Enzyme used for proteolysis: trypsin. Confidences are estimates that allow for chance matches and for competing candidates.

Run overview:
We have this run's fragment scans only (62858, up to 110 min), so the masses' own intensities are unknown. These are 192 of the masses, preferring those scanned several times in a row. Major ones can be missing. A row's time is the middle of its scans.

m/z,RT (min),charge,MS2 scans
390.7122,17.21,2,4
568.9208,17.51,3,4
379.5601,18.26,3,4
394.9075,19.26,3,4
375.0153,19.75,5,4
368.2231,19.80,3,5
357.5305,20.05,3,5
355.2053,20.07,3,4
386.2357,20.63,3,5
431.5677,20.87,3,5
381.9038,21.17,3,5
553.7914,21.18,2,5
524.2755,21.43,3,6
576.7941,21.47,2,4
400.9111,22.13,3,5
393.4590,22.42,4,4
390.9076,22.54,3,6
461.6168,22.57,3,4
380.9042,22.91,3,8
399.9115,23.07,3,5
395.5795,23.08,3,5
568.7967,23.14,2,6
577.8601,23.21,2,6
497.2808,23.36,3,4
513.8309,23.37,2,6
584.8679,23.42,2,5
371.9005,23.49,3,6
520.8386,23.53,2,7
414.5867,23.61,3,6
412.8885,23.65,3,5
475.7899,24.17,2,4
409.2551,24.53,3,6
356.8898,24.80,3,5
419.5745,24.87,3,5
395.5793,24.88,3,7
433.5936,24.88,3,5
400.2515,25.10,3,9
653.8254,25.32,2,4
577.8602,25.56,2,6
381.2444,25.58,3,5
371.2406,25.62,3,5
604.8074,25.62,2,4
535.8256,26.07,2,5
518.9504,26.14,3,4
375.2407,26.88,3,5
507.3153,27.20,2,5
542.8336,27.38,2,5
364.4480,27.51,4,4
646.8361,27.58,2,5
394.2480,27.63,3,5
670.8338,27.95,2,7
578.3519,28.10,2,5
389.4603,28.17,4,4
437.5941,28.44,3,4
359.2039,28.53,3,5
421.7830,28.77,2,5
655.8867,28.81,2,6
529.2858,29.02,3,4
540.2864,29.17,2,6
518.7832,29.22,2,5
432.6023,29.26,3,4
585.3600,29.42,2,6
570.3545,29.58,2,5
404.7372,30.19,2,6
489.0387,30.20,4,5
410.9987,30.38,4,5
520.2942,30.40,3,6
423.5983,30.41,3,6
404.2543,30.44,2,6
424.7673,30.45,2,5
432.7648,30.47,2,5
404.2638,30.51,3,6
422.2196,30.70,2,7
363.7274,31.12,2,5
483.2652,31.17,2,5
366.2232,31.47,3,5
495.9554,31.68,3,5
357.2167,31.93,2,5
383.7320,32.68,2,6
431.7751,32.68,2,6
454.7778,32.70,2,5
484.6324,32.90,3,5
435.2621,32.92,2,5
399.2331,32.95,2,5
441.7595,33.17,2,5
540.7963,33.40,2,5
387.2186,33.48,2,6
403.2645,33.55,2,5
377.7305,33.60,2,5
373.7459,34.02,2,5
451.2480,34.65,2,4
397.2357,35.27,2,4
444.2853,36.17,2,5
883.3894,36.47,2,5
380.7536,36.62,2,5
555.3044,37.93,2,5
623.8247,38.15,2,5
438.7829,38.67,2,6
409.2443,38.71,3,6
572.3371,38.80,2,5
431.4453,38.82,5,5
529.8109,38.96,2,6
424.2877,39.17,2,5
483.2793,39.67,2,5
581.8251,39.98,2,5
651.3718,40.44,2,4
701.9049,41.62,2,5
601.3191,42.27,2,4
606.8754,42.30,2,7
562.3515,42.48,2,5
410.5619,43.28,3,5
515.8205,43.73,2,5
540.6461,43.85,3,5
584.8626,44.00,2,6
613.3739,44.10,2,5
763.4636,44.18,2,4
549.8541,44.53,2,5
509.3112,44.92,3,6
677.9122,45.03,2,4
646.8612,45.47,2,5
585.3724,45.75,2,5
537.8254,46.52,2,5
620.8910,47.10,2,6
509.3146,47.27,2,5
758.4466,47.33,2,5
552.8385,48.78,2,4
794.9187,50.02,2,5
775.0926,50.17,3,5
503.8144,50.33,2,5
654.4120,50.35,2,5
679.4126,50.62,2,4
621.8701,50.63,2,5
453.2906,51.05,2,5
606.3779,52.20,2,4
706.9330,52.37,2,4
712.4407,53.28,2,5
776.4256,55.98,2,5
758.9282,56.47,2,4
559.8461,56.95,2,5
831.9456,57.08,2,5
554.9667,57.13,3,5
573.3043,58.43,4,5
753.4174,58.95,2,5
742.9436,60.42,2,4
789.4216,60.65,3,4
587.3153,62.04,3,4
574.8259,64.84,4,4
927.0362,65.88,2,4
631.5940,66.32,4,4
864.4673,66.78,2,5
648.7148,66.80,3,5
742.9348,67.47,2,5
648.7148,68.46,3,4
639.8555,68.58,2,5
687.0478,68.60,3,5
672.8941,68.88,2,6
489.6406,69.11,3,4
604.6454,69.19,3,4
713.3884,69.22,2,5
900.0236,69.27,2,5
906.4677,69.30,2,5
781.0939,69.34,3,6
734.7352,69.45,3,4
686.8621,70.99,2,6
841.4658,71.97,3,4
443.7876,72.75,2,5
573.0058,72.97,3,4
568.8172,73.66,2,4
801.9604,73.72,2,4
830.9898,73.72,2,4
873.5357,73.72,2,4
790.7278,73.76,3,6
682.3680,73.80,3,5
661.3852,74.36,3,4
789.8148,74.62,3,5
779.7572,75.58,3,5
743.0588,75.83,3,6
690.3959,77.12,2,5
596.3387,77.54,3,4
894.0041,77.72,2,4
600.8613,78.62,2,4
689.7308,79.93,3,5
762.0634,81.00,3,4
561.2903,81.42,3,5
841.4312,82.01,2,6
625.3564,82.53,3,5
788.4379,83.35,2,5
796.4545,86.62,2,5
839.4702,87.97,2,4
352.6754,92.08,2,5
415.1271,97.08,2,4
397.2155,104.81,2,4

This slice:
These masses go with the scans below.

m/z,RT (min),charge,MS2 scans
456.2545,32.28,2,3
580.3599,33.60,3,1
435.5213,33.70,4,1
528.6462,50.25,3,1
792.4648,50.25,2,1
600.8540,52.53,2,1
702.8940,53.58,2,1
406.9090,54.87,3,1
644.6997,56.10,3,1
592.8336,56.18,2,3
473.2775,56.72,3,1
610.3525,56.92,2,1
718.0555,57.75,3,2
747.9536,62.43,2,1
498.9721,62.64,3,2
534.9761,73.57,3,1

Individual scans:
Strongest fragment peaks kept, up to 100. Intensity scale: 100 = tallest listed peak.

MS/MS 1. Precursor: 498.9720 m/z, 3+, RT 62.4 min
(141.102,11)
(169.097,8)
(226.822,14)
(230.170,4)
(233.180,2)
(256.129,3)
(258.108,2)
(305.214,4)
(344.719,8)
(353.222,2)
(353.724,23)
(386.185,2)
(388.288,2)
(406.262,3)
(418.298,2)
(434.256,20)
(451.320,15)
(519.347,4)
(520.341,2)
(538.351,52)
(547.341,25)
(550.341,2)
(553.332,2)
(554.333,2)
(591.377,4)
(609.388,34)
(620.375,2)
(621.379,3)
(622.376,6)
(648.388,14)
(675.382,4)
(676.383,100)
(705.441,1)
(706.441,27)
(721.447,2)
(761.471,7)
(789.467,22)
Candidate peptides:
  (tmtpro)-ELEIPASK(tmtpro), probability 99%
Matched peaks:
m/z 141.10: internal PA-CO
m/z 169.10: internal PA
m/z 256.13: internal PAS
m/z 305.21: cleaved tag
m/z 344.72: y4-H2O^2
m/z 353.72: y4^2
m/z 406.26: a1
m/z 434.26: b1
m/z 451.32: y1
m/z 519.35: a2
m/z 520.34: y2-H2O
m/z 538.35: y2
m/z 547.34: b2
m/z 591.38: y3-H2O
m/z 609.39: y3
m/z 648.39: a3
m/z 676.38: b3
m/z 706.44: y4
m/z 761.47: a4
m/z 789.47: b4

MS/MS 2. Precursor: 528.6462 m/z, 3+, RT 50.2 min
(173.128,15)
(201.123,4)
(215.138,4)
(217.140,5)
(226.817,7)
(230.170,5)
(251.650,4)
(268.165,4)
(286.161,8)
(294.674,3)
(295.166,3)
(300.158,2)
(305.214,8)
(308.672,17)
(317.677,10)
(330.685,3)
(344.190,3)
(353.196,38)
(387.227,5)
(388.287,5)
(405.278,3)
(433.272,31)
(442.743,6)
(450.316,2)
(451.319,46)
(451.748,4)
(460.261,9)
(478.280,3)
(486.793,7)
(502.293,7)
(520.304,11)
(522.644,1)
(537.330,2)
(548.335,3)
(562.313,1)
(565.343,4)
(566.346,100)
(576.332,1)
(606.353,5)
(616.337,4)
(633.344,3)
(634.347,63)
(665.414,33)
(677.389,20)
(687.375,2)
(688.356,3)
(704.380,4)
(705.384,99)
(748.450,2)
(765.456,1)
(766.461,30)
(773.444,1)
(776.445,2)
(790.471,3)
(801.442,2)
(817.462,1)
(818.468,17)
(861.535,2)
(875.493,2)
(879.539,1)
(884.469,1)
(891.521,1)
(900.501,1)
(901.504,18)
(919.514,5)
Candidate peptides:
  (tmtpro)-QSNALTVDK(tmtpro), probability 99%
Matched peaks:
m/z 173.13: internal TV-CO
m/z 201.12: internal TV
m/z 215.14: internal LT
m/z 305.21: cleaved tag
m/z 405.28: a1
m/z 433.27: b1
m/z 451.32: y1
m/z 502.29: b2-H2O
m/z 520.30: b2
m/z 522.64: p-H2O^3
m/z 548.34: y2-H2O
m/z 566.35: y2
m/z 576.33: y8^2
m/z 606.35: a3
m/z 616.34: b3-H2O
m/z 634.35: b3
m/z 665.41: y3
m/z 677.39: a4
m/z 687.38: b4-H2O
m/z 688.36: b4-NH3
m/z 705.38: b4
m/z 748.45: y4-H2O
m/z 766.46: y4
m/z 790.47: a5
m/z 801.44: b5-NH3
m/z 818.47: b5
m/z 861.54: y5-H2O
m/z 879.54: y5
m/z 891.52: a6
m/z 901.50: b6-H2O
m/z 919.51: b6

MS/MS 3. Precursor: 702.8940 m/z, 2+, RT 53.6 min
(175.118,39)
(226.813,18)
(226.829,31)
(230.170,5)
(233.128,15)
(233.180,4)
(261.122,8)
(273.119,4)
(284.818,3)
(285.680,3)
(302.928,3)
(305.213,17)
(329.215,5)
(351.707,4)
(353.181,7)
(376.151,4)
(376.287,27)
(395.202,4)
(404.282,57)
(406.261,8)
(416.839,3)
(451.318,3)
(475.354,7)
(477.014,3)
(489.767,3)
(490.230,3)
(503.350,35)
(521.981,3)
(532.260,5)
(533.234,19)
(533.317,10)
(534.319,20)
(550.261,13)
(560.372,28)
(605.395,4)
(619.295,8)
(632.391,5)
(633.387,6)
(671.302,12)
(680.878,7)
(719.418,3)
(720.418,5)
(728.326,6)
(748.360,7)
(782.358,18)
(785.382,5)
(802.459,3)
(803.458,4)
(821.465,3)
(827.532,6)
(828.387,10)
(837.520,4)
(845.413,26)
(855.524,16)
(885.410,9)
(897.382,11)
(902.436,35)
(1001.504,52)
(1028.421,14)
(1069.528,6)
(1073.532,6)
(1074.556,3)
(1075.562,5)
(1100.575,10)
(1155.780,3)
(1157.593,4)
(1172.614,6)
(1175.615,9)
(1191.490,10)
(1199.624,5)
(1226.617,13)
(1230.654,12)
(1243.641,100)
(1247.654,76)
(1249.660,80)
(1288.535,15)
Candidate peptides:
  (tmtpro)-VVGPPTPYDR, probability 99%
Matched peaks:
m/z 175.12: y1
m/z 273.12: y2-NH3
m/z 305.21: cleaved tag
m/z 353.18: internal GPPT
m/z 376.15: internal PYD
m/z 376.29: a1
m/z 404.28: b1
m/z 475.35: a2
m/z 503.35: b2
m/z 533.23: y4-NH3
m/z 550.26: y4
m/z 560.37: b3
m/z 671.30: internal PPTPYD
m/z 748.36: y6
m/z 827.53: a6
m/z 828.39: y7-NH3
m/z 837.52: b6-H2O
m/z 845.41: y7
m/z 855.52: b6
m/z 885.41: y8-NH3
m/z 902.44: y8
m/z 1001.50: y9
Probable co-eluting peptide: (tmtpro)-TQVSTPYMDYSHGYR, 3+, precursor 703.67. Ions: y3 395.20, y4 532.26, b2 534.32, y5 619.30, b3 633.39, b4 720.42, y6 782.36, b5 821.47, y7 897.38, y8 1028.42, y9 1191.49, y10 1288.54

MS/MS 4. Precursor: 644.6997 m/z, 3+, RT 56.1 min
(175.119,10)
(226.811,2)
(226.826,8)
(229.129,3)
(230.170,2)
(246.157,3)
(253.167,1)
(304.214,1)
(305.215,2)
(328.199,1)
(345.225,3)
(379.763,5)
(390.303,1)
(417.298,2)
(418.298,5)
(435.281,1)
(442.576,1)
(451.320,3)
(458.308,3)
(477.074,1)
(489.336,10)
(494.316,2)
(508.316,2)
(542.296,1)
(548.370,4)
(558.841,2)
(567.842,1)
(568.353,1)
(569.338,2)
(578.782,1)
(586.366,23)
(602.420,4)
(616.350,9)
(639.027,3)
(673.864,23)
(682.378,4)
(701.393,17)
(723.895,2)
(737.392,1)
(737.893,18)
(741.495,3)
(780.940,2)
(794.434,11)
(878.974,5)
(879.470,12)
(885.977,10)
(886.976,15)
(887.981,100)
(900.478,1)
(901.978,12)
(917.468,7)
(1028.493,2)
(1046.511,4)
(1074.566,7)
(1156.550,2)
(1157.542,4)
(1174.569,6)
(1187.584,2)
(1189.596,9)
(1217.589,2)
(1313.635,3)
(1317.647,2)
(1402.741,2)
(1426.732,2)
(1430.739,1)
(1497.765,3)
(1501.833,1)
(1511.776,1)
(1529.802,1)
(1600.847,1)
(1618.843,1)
Candidate peptides:
  (tmtpro)-LALRQETDDQLVAR, probability 99%
Matched peaks:
m/z 175.12: y1
m/z 229.13: y2-NH3
m/z 246.16: y2
m/z 305.22: cleaved tag
m/z 328.20: y3-NH3
m/z 345.23: y3
m/z 379.76: b4^2
m/z 390.30: a1
m/z 418.30: b1
m/z 435.28: b5-NH3^2
m/z 458.31: y4
m/z 489.34: b2
m/z 508.32: b6^2
m/z 558.84: b7^2
m/z 569.34: y5-NH3
m/z 578.78: y10-H2O^2
m/z 586.37: y5
m/z 602.42: b3
m/z 616.35: b8^2
m/z 639.03: p-NH3^3
m/z 673.86: b9^2
m/z 701.39: y6
m/z 737.89: b10^2
m/z 741.50: b4-NH3
m/z 794.43: b11^2
m/z 917.47: y8
m/z 1028.49: y9-H2O
m/z 1046.51: y9
m/z 1156.55: y10-H2O
m/z 1157.54: y10-NH3
m/z 1174.57: y10
m/z 1313.64: y11-NH3
m/z 1426.73: y12-NH3
m/z 1497.77: y13-NH3

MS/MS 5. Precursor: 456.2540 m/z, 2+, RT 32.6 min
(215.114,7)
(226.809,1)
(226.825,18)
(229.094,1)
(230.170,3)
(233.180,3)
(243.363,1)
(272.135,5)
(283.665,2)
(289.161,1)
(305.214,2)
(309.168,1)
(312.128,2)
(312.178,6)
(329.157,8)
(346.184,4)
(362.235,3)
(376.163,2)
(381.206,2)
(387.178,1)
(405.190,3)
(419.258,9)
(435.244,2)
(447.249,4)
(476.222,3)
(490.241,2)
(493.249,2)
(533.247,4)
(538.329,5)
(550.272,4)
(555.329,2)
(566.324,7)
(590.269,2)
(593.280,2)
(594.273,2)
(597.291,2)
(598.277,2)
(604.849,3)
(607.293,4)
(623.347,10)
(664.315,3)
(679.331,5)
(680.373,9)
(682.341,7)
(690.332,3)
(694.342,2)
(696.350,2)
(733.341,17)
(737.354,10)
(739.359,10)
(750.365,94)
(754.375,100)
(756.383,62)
Candidate peptides:
  (tmtpro)-GGFGGGR, probability 80%
Matched peaks:
m/z 215.11: y2-NH3
m/z 272.14: y3-NH3
m/z 289.16: y3
m/z 305.21: cleaved tag
m/z 329.16: y4-NH3
m/z 346.18: y4
m/z 362.24: b1
m/z 419.26: b2
m/z 447.25: p-H2O^2
m/z 476.22: y5-NH3
m/z 493.25: y5
m/z 533.25: y6-NH3
m/z 538.33: a3
m/z 550.27: y6
m/z 566.32: b3
m/z 623.35: b4
m/z 680.37: b5

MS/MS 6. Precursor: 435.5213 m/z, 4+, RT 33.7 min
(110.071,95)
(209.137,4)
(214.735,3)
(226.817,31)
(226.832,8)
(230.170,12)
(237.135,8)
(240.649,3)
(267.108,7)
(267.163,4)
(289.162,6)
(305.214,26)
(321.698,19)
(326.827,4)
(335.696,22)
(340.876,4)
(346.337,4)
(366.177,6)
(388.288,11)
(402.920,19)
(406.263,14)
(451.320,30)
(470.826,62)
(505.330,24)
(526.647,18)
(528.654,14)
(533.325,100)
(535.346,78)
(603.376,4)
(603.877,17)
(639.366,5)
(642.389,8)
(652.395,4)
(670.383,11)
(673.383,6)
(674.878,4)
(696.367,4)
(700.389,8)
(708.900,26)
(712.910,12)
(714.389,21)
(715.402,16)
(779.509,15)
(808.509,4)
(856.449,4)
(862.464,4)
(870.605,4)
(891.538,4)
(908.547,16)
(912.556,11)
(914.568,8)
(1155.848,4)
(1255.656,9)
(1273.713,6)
Candidate peptides:
  (tmtpro)-EVHEGK(tmtpro)K(tmtpro), probability 95%
Matched peaks:
m/z 110.07: imm(H)
m/z 209.14: internal VH-CO
m/z 237.14: internal VH
m/z 267.11: internal HE
m/z 305.21: cleaved tag
m/z 335.70: b3^2
m/z 366.18: internal VHE
m/z 402.92: y5^3
m/z 406.26: a1
m/z 451.32: y1
m/z 470.83: y3^2
m/z 505.33: a2
m/z 533.33: b2
m/z 535.35: y4^2
m/z 603.88: y5^2
m/z 642.39: a3
m/z 670.38: b3
m/z 856.45: b5

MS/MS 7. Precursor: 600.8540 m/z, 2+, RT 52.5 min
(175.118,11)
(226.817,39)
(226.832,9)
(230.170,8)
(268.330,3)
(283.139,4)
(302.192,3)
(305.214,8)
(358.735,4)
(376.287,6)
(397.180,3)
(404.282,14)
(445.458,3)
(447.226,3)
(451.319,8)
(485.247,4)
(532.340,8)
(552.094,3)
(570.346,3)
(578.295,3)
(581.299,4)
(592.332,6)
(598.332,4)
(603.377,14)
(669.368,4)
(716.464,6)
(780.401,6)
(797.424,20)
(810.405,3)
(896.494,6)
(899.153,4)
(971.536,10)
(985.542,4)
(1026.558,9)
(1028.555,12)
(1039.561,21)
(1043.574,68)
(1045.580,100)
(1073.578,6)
Candidate peptides:
  (tmtpro)-VQALAD(-h2o)AAR, probability 85%
Matched peaks:
m/z 175.12: y1
m/z 305.21: cleaved tag
m/z 376.29: a1
m/z 397.18: y4-NH3
m/z 404.28: b1
m/z 485.25: y5
m/z 532.34: b2
m/z 581.30: y6-NH3
m/z 592.33: p-NH3^2
m/z 598.33: y6
m/z 603.38: b3
m/z 669.37: y7
m/z 716.46: b4
m/z 780.40: y8-NH3
m/z 797.42: y8

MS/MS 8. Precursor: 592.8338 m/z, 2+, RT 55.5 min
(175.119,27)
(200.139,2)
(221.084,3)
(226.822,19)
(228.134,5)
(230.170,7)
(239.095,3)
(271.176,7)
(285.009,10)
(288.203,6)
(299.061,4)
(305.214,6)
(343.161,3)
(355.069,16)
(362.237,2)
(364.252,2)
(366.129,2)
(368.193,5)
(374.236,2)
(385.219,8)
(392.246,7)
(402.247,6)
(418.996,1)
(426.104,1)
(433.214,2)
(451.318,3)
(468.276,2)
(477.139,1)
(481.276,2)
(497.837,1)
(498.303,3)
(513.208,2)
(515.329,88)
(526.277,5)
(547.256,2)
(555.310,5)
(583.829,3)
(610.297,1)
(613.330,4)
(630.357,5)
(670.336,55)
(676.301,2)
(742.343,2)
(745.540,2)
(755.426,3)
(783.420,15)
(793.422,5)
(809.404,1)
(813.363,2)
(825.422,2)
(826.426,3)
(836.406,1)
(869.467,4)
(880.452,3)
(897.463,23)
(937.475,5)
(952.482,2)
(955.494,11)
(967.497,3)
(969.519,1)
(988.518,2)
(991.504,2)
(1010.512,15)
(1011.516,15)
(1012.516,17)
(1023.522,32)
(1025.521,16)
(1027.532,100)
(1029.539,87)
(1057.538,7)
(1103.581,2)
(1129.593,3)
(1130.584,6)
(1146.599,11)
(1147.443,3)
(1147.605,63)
Candidate peptides:
  (tmtpro)-SYDLNLR, probability 99%
Matched peaks:
m/z 175.12: y1
m/z 271.18: y2-NH3
m/z 288.20: y2
m/z 305.21: cleaved tag
m/z 343.16: internal DLN
m/z 364.25: a1
m/z 385.22: y3-NH3
m/z 392.25: b1
m/z 402.25: y3
m/z 498.30: y4-NH3
m/z 515.33: y4
m/z 555.31: b2
m/z 583.83: p-H2O^2
m/z 613.33: y5-NH3
m/z 630.36: y5
m/z 670.34: b3
m/z 755.43: a4
m/z 783.42: b4
m/z 793.42: y6
m/z 869.47: a5
m/z 897.46: b5

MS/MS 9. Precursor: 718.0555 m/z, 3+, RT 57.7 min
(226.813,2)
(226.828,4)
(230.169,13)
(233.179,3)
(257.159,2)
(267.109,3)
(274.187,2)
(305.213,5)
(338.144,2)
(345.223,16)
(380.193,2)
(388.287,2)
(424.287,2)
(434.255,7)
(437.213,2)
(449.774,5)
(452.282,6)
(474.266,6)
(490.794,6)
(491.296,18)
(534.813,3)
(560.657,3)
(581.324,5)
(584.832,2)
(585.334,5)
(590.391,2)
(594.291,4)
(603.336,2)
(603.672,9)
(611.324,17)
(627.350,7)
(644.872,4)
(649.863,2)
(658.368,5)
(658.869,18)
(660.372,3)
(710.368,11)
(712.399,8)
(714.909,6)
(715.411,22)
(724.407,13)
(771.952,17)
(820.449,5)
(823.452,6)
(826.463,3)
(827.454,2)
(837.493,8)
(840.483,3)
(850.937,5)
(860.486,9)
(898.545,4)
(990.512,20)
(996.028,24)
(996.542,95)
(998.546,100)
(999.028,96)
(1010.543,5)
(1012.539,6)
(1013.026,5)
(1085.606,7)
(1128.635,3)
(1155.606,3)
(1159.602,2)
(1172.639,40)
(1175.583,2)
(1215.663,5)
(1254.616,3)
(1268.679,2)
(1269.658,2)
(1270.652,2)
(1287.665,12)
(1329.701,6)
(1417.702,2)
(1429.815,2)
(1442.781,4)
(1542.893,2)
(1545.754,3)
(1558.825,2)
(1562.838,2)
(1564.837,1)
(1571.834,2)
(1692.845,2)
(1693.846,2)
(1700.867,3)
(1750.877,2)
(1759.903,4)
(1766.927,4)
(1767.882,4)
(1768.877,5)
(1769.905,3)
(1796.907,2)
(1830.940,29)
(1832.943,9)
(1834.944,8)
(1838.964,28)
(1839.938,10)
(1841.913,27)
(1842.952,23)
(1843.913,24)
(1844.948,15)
Candidate peptides:
  (tmtpro)-FEELNSTEYQK(tmtpro)R, probability 90%
Matched peaks:
m/z 305.21: cleaved tag
m/z 424.29: a1
m/z 449.77: y4^2
m/z 452.28: b1
m/z 581.32: b2
m/z 590.39: y2-NH3
m/z 710.37: b3
m/z 823.45: b4
m/z 850.94: y11^2
m/z 898.55: y4
m/z 1128.64: y6
m/z 1215.66: y7
m/z 1254.62: b8
m/z 1329.70: y8
m/z 1442.78: y9
m/z 1545.75: b10
m/z 1571.83: y10
m/z 1700.87: y11
Probable co-eluting peptide: (tmtpro)-EK(tmtpro)DSTFIIHEAVR, 3+, precursor 718.41. Ions: y2 274.19, y3 345.22, y4 474.27, y5 611.32, y6 724.41, y7 837.49, y9 1085.61, y10 1172.64, y11 1287.67, b7 1429.82, b8 1542.89

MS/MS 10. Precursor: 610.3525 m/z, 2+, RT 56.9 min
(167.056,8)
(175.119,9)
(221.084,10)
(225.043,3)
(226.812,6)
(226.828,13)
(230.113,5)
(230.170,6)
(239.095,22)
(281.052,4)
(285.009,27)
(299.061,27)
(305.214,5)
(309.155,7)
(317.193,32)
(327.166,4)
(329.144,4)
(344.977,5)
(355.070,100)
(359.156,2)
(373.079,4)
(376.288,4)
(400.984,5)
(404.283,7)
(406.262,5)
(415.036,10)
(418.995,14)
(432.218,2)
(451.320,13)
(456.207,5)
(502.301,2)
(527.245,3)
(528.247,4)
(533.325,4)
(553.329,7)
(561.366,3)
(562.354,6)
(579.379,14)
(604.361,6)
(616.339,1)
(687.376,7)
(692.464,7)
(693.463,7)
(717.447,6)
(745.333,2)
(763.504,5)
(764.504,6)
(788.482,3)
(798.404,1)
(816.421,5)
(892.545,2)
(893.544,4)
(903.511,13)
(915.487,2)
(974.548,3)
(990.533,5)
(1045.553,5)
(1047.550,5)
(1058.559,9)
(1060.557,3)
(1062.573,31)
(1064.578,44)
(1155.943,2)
Compared with scan 7, the neutral mass is about 19.00 Da heavier. Shared peaks include scan 7's b1 and y1. Moved by the same mass: scan 7's y8 to 816.42.
Candidate peptides:
  (tmtpro)-VQ(deam)ALADAAR, probability 99%
Matched peaks:
m/z 175.12: y1
m/z 305.21: cleaved tag
m/z 317.19: y3
m/z 376.29: a1
m/z 404.28: b1
m/z 432.22: y4
m/z 533.33: b2
m/z 604.36: b3
m/z 616.34: y6
m/z 687.38: y7
m/z 717.45: b4
m/z 788.48: b5
m/z 798.40: y8-H2O
m/z 816.42: y8
m/z 903.51: b6
m/z 974.55: b7

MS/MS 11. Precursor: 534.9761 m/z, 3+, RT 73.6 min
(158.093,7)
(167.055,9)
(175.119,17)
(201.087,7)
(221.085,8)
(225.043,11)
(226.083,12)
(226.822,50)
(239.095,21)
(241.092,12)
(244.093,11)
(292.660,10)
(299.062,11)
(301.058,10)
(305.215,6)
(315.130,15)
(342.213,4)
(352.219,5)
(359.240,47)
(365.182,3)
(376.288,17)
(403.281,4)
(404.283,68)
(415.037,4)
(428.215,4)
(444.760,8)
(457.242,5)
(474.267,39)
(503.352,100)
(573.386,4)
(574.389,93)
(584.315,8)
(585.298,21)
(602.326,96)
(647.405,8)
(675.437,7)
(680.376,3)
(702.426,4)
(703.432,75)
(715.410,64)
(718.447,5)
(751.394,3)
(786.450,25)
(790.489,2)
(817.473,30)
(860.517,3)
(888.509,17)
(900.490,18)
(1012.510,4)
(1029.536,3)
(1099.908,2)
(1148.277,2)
Candidate peptides:
  (tmtpro)-VVAENALQDALR, probability 99%
Matched peaks:
m/z 158.09: y1-NH3
m/z 175.12: y1
m/z 201.09: internal AE
m/z 226.08: internal EN-H2O
m/z 244.09: internal EN
m/z 292.66: y5-H2O^2
m/z 305.22: cleaved tag
m/z 315.13: internal AEN
m/z 342.21: y3-NH3
m/z 359.24: y3
m/z 376.29: a1
m/z 404.28: b1
m/z 428.22: internal ENAL
m/z 457.24: y4-NH3
m/z 474.27: y4
m/z 503.35: b2
m/z 574.39: b3
m/z 584.32: y5-H2O
m/z 585.30: y5-NH3
m/z 602.33: y5
m/z 675.44: a4
m/z 703.43: b4
m/z 715.41: y6
m/z 786.45: y7
m/z 817.47: b5
m/z 860.52: a6
m/z 888.51: b6
m/z 900.49: y8
m/z 1012.51: y9-NH3
m/z 1029.54: y9

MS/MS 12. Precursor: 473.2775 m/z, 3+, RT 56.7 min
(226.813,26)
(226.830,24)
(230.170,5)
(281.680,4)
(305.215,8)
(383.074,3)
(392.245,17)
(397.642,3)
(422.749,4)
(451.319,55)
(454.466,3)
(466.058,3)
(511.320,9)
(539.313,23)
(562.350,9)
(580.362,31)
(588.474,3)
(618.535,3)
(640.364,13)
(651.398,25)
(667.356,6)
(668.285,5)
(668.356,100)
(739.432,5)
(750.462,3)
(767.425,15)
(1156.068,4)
Candidate peptides:
  (tmtpro)-SFEVAEK(tmtpro), probability 99%
Matched peaks:
m/z 281.68: y2-H2O^2
m/z 305.22: cleaved tag
m/z 392.25: b1
m/z 451.32: y1
m/z 511.32: a2
m/z 539.31: b2
m/z 562.35: y2-H2O
m/z 580.36: y2
m/z 640.36: a3
m/z 651.40: y3
m/z 668.36: b3
m/z 739.43: a4
m/z 750.46: y4
m/z 767.43: b4

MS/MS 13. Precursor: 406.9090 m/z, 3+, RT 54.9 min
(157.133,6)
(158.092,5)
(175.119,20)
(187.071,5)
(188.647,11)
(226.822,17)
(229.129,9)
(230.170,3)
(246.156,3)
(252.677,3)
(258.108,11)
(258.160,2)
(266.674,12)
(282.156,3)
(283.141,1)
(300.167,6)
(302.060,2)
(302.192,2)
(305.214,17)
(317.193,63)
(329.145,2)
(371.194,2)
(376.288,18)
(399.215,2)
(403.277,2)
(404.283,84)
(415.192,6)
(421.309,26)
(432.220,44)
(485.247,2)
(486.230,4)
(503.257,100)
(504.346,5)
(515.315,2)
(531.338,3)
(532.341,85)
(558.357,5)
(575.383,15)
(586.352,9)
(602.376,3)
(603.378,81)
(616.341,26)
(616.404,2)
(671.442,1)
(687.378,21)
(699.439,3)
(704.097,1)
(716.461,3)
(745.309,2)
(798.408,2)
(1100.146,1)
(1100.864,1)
Against scan 10, this peptide measures about 0.99 Da lighter. Recurring here: scan 10's b1, y1, y3, y4, y6 and y7. Moved by the same mass: scan 10's b2 to 532.34, b3 to 603.38, b4 to 716.46.
Candidate peptides:
  (tmtpro)-VQALADAAR, probability 99%
Matched peaks:
m/z 158.09: y1-NH3
m/z 175.12: y1
m/z 187.07: internal AD
m/z 229.13: y2-NH3
m/z 246.16: y2
m/z 258.11: internal ADA
m/z 300.17: y3-NH3
m/z 305.21: cleaved tag
m/z 317.19: y3
m/z 329.15: internal ADAA
m/z 371.19: internal ALAD
m/z 376.29: a1
m/z 399.22: y8-H2O^2
m/z 404.28: b1
m/z 415.19: y4-NH3
m/z 432.22: y4
m/z 485.25: y5-H2O
m/z 486.23: y5-NH3
m/z 503.26: y5
m/z 504.35: a2
m/z 515.32: b2-NH3
m/z 532.34: b2
m/z 575.38: a3
m/z 586.35: b3-NH3
m/z 603.38: b3
m/z 616.34: y6
m/z 687.38: y7
m/z 699.44: b4-NH3
m/z 716.46: b4
m/z 798.41: y8-NH3

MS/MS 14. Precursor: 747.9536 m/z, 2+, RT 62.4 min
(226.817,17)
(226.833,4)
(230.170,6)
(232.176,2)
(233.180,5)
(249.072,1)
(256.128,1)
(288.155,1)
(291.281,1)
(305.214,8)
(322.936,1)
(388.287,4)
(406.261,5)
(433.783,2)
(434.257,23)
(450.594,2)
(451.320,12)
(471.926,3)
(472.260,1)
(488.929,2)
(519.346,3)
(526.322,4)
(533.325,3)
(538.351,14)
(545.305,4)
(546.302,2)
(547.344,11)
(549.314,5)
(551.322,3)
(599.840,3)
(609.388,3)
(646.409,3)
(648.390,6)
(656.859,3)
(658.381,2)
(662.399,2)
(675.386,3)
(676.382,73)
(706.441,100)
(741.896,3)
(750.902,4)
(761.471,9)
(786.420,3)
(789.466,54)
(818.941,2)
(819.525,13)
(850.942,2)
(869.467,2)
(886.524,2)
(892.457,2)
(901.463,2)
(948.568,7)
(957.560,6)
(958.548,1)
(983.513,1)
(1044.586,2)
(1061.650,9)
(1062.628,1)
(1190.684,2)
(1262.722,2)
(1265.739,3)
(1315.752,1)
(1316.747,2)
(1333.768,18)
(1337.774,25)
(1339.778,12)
Same neutral mass as scan 1, at another charge and at about the same time. Shared peaks include scan 1's b1, b2, b3, b4, y1, y2, y3 and y4.
Candidate peptides:
  (tmtpro)-ELEIPASK(tmtpro), probability 99%
Matched peaks:
m/z 256.13: internal PAS
m/z 305.21: cleaved tag
m/z 406.26: a1
m/z 434.26: b1
m/z 451.32: y1
m/z 519.35: a2
m/z 538.35: y2
m/z 547.34: b2
m/z 609.39: y3
m/z 648.39: a3
m/z 676.38: b3
m/z 706.44: y4
m/z 761.47: a4
m/z 789.47: b4
m/z 819.53: y5
m/z 886.52: b5
m/z 948.57: y6
m/z 957.56: b6
m/z 1044.59: b7
m/z 1061.65: y7

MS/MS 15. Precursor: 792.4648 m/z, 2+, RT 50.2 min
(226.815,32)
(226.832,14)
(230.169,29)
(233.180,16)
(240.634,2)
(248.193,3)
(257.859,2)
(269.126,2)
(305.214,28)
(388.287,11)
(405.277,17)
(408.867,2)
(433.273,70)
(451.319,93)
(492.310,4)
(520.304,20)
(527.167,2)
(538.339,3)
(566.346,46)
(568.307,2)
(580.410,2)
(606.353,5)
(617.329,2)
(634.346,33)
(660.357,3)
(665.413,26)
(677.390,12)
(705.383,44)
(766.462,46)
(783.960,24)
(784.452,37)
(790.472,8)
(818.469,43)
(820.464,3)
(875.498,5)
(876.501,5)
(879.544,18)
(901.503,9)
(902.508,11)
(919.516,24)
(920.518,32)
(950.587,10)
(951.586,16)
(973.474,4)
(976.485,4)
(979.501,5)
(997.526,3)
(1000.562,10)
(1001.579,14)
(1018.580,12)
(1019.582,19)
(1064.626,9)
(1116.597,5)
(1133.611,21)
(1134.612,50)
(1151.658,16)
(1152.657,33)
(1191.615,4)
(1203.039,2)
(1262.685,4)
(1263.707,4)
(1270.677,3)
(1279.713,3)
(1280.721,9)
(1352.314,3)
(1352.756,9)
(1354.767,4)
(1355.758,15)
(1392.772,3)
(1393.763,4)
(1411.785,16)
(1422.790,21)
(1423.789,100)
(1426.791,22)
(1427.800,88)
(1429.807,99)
The same neutral mass as scan 2, at another charge and at about the same time. Shared peaks include that scan's b4, b5, b6, y1, y2, y3, y4 and y5.
Candidate peptides:
  (tmtpro)-QSNALTVDK(tmtpro), probability 99%
Matched peaks:
m/z 305.21: cleaved tag
m/z 405.28: a1
m/z 433.27: b1
m/z 451.32: y1
m/z 492.31: a2
m/z 520.30: b2
m/z 566.35: y2
m/z 606.35: a3
m/z 634.35: b3
m/z 665.41: y3
m/z 677.39: a4
m/z 705.38: b4
m/z 766.46: y4
m/z 790.47: a5
m/z 818.47: b5
m/z 879.54: y5
m/z 901.50: b6-H2O
m/z 902.51: b6-H2O isotope
m/z 919.52: b6
m/z 950.59: y6
m/z 1018.58: b7
m/z 1064.63: y7
m/z 1133.61: b8
m/z 1151.66: y8

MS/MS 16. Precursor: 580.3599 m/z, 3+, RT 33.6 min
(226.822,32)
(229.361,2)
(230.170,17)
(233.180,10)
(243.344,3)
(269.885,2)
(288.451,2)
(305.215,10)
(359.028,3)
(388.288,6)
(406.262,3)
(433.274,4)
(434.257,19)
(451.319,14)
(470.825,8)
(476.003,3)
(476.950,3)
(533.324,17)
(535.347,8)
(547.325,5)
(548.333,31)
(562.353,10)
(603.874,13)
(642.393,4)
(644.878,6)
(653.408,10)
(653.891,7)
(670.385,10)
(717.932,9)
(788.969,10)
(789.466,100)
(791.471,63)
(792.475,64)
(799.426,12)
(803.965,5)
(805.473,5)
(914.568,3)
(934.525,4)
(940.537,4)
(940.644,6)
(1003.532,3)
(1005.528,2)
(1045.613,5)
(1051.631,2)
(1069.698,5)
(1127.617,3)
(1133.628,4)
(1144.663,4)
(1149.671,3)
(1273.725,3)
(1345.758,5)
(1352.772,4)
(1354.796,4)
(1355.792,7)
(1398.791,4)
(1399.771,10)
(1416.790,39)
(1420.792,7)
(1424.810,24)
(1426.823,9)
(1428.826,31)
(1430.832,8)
Same neutral mass as scan 6, in a different charge state and at about the same time. The peaks in common include that scan's b2, b3, y1, y3^2, y4^2 and y5^2.
Candidate peptides:
  (tmtpro)-EVHEGK(tmtpro)K(tmtpro), probability 99%
Matched peaks:
m/z 305.22: cleaved tag
m/z 406.26: a1
m/z 434.26: b1
m/z 451.32: y1
m/z 470.83: y3^2
m/z 533.32: b2
m/z 535.35: y4^2
m/z 603.87: y5^2
m/z 642.39: a3
m/z 644.88: b6^2
m/z 653.41: y6^2
m/z 670.39: b3
m/z 799.43: b4
m/z 940.64: y3

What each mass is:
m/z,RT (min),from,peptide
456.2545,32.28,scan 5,(tmtpro)-GGFGGGR (uncertain)
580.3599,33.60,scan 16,(tmtpro)-EVHEGK(tmtpro)K(tmtpro)
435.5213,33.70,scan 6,(tmtpro)-EVHEGK(tmtpro)K(tmtpro)
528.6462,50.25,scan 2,(tmtpro)-QSNALTVDK(tmtpro)
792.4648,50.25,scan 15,(tmtpro)-QSNALTVDK(tmtpro)
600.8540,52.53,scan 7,(tmtpro)-VQALAD(-h2o)AAR
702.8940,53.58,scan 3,(tmtpro)-VVGPPTPYDR
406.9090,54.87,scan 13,(tmtpro)-VQALADAAR
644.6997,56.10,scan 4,(tmtpro)-LALRQETDDQLVAR
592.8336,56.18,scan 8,(tmtpro)-SYDLNLR
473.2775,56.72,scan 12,(tmtpro)-SFEVAEK(tmtpro)
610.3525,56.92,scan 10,(tmtpro)-VQ(deam)ALADAAR
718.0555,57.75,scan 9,(tmtpro)-FEELNSTEYQK(tmtpro)R
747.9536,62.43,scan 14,(tmtpro)-ELEIPASK(tmtpro)
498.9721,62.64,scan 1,(tmtpro)-ELEIPASK(tmtpro)
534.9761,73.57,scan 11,(tmtpro)-VVAENALQDALR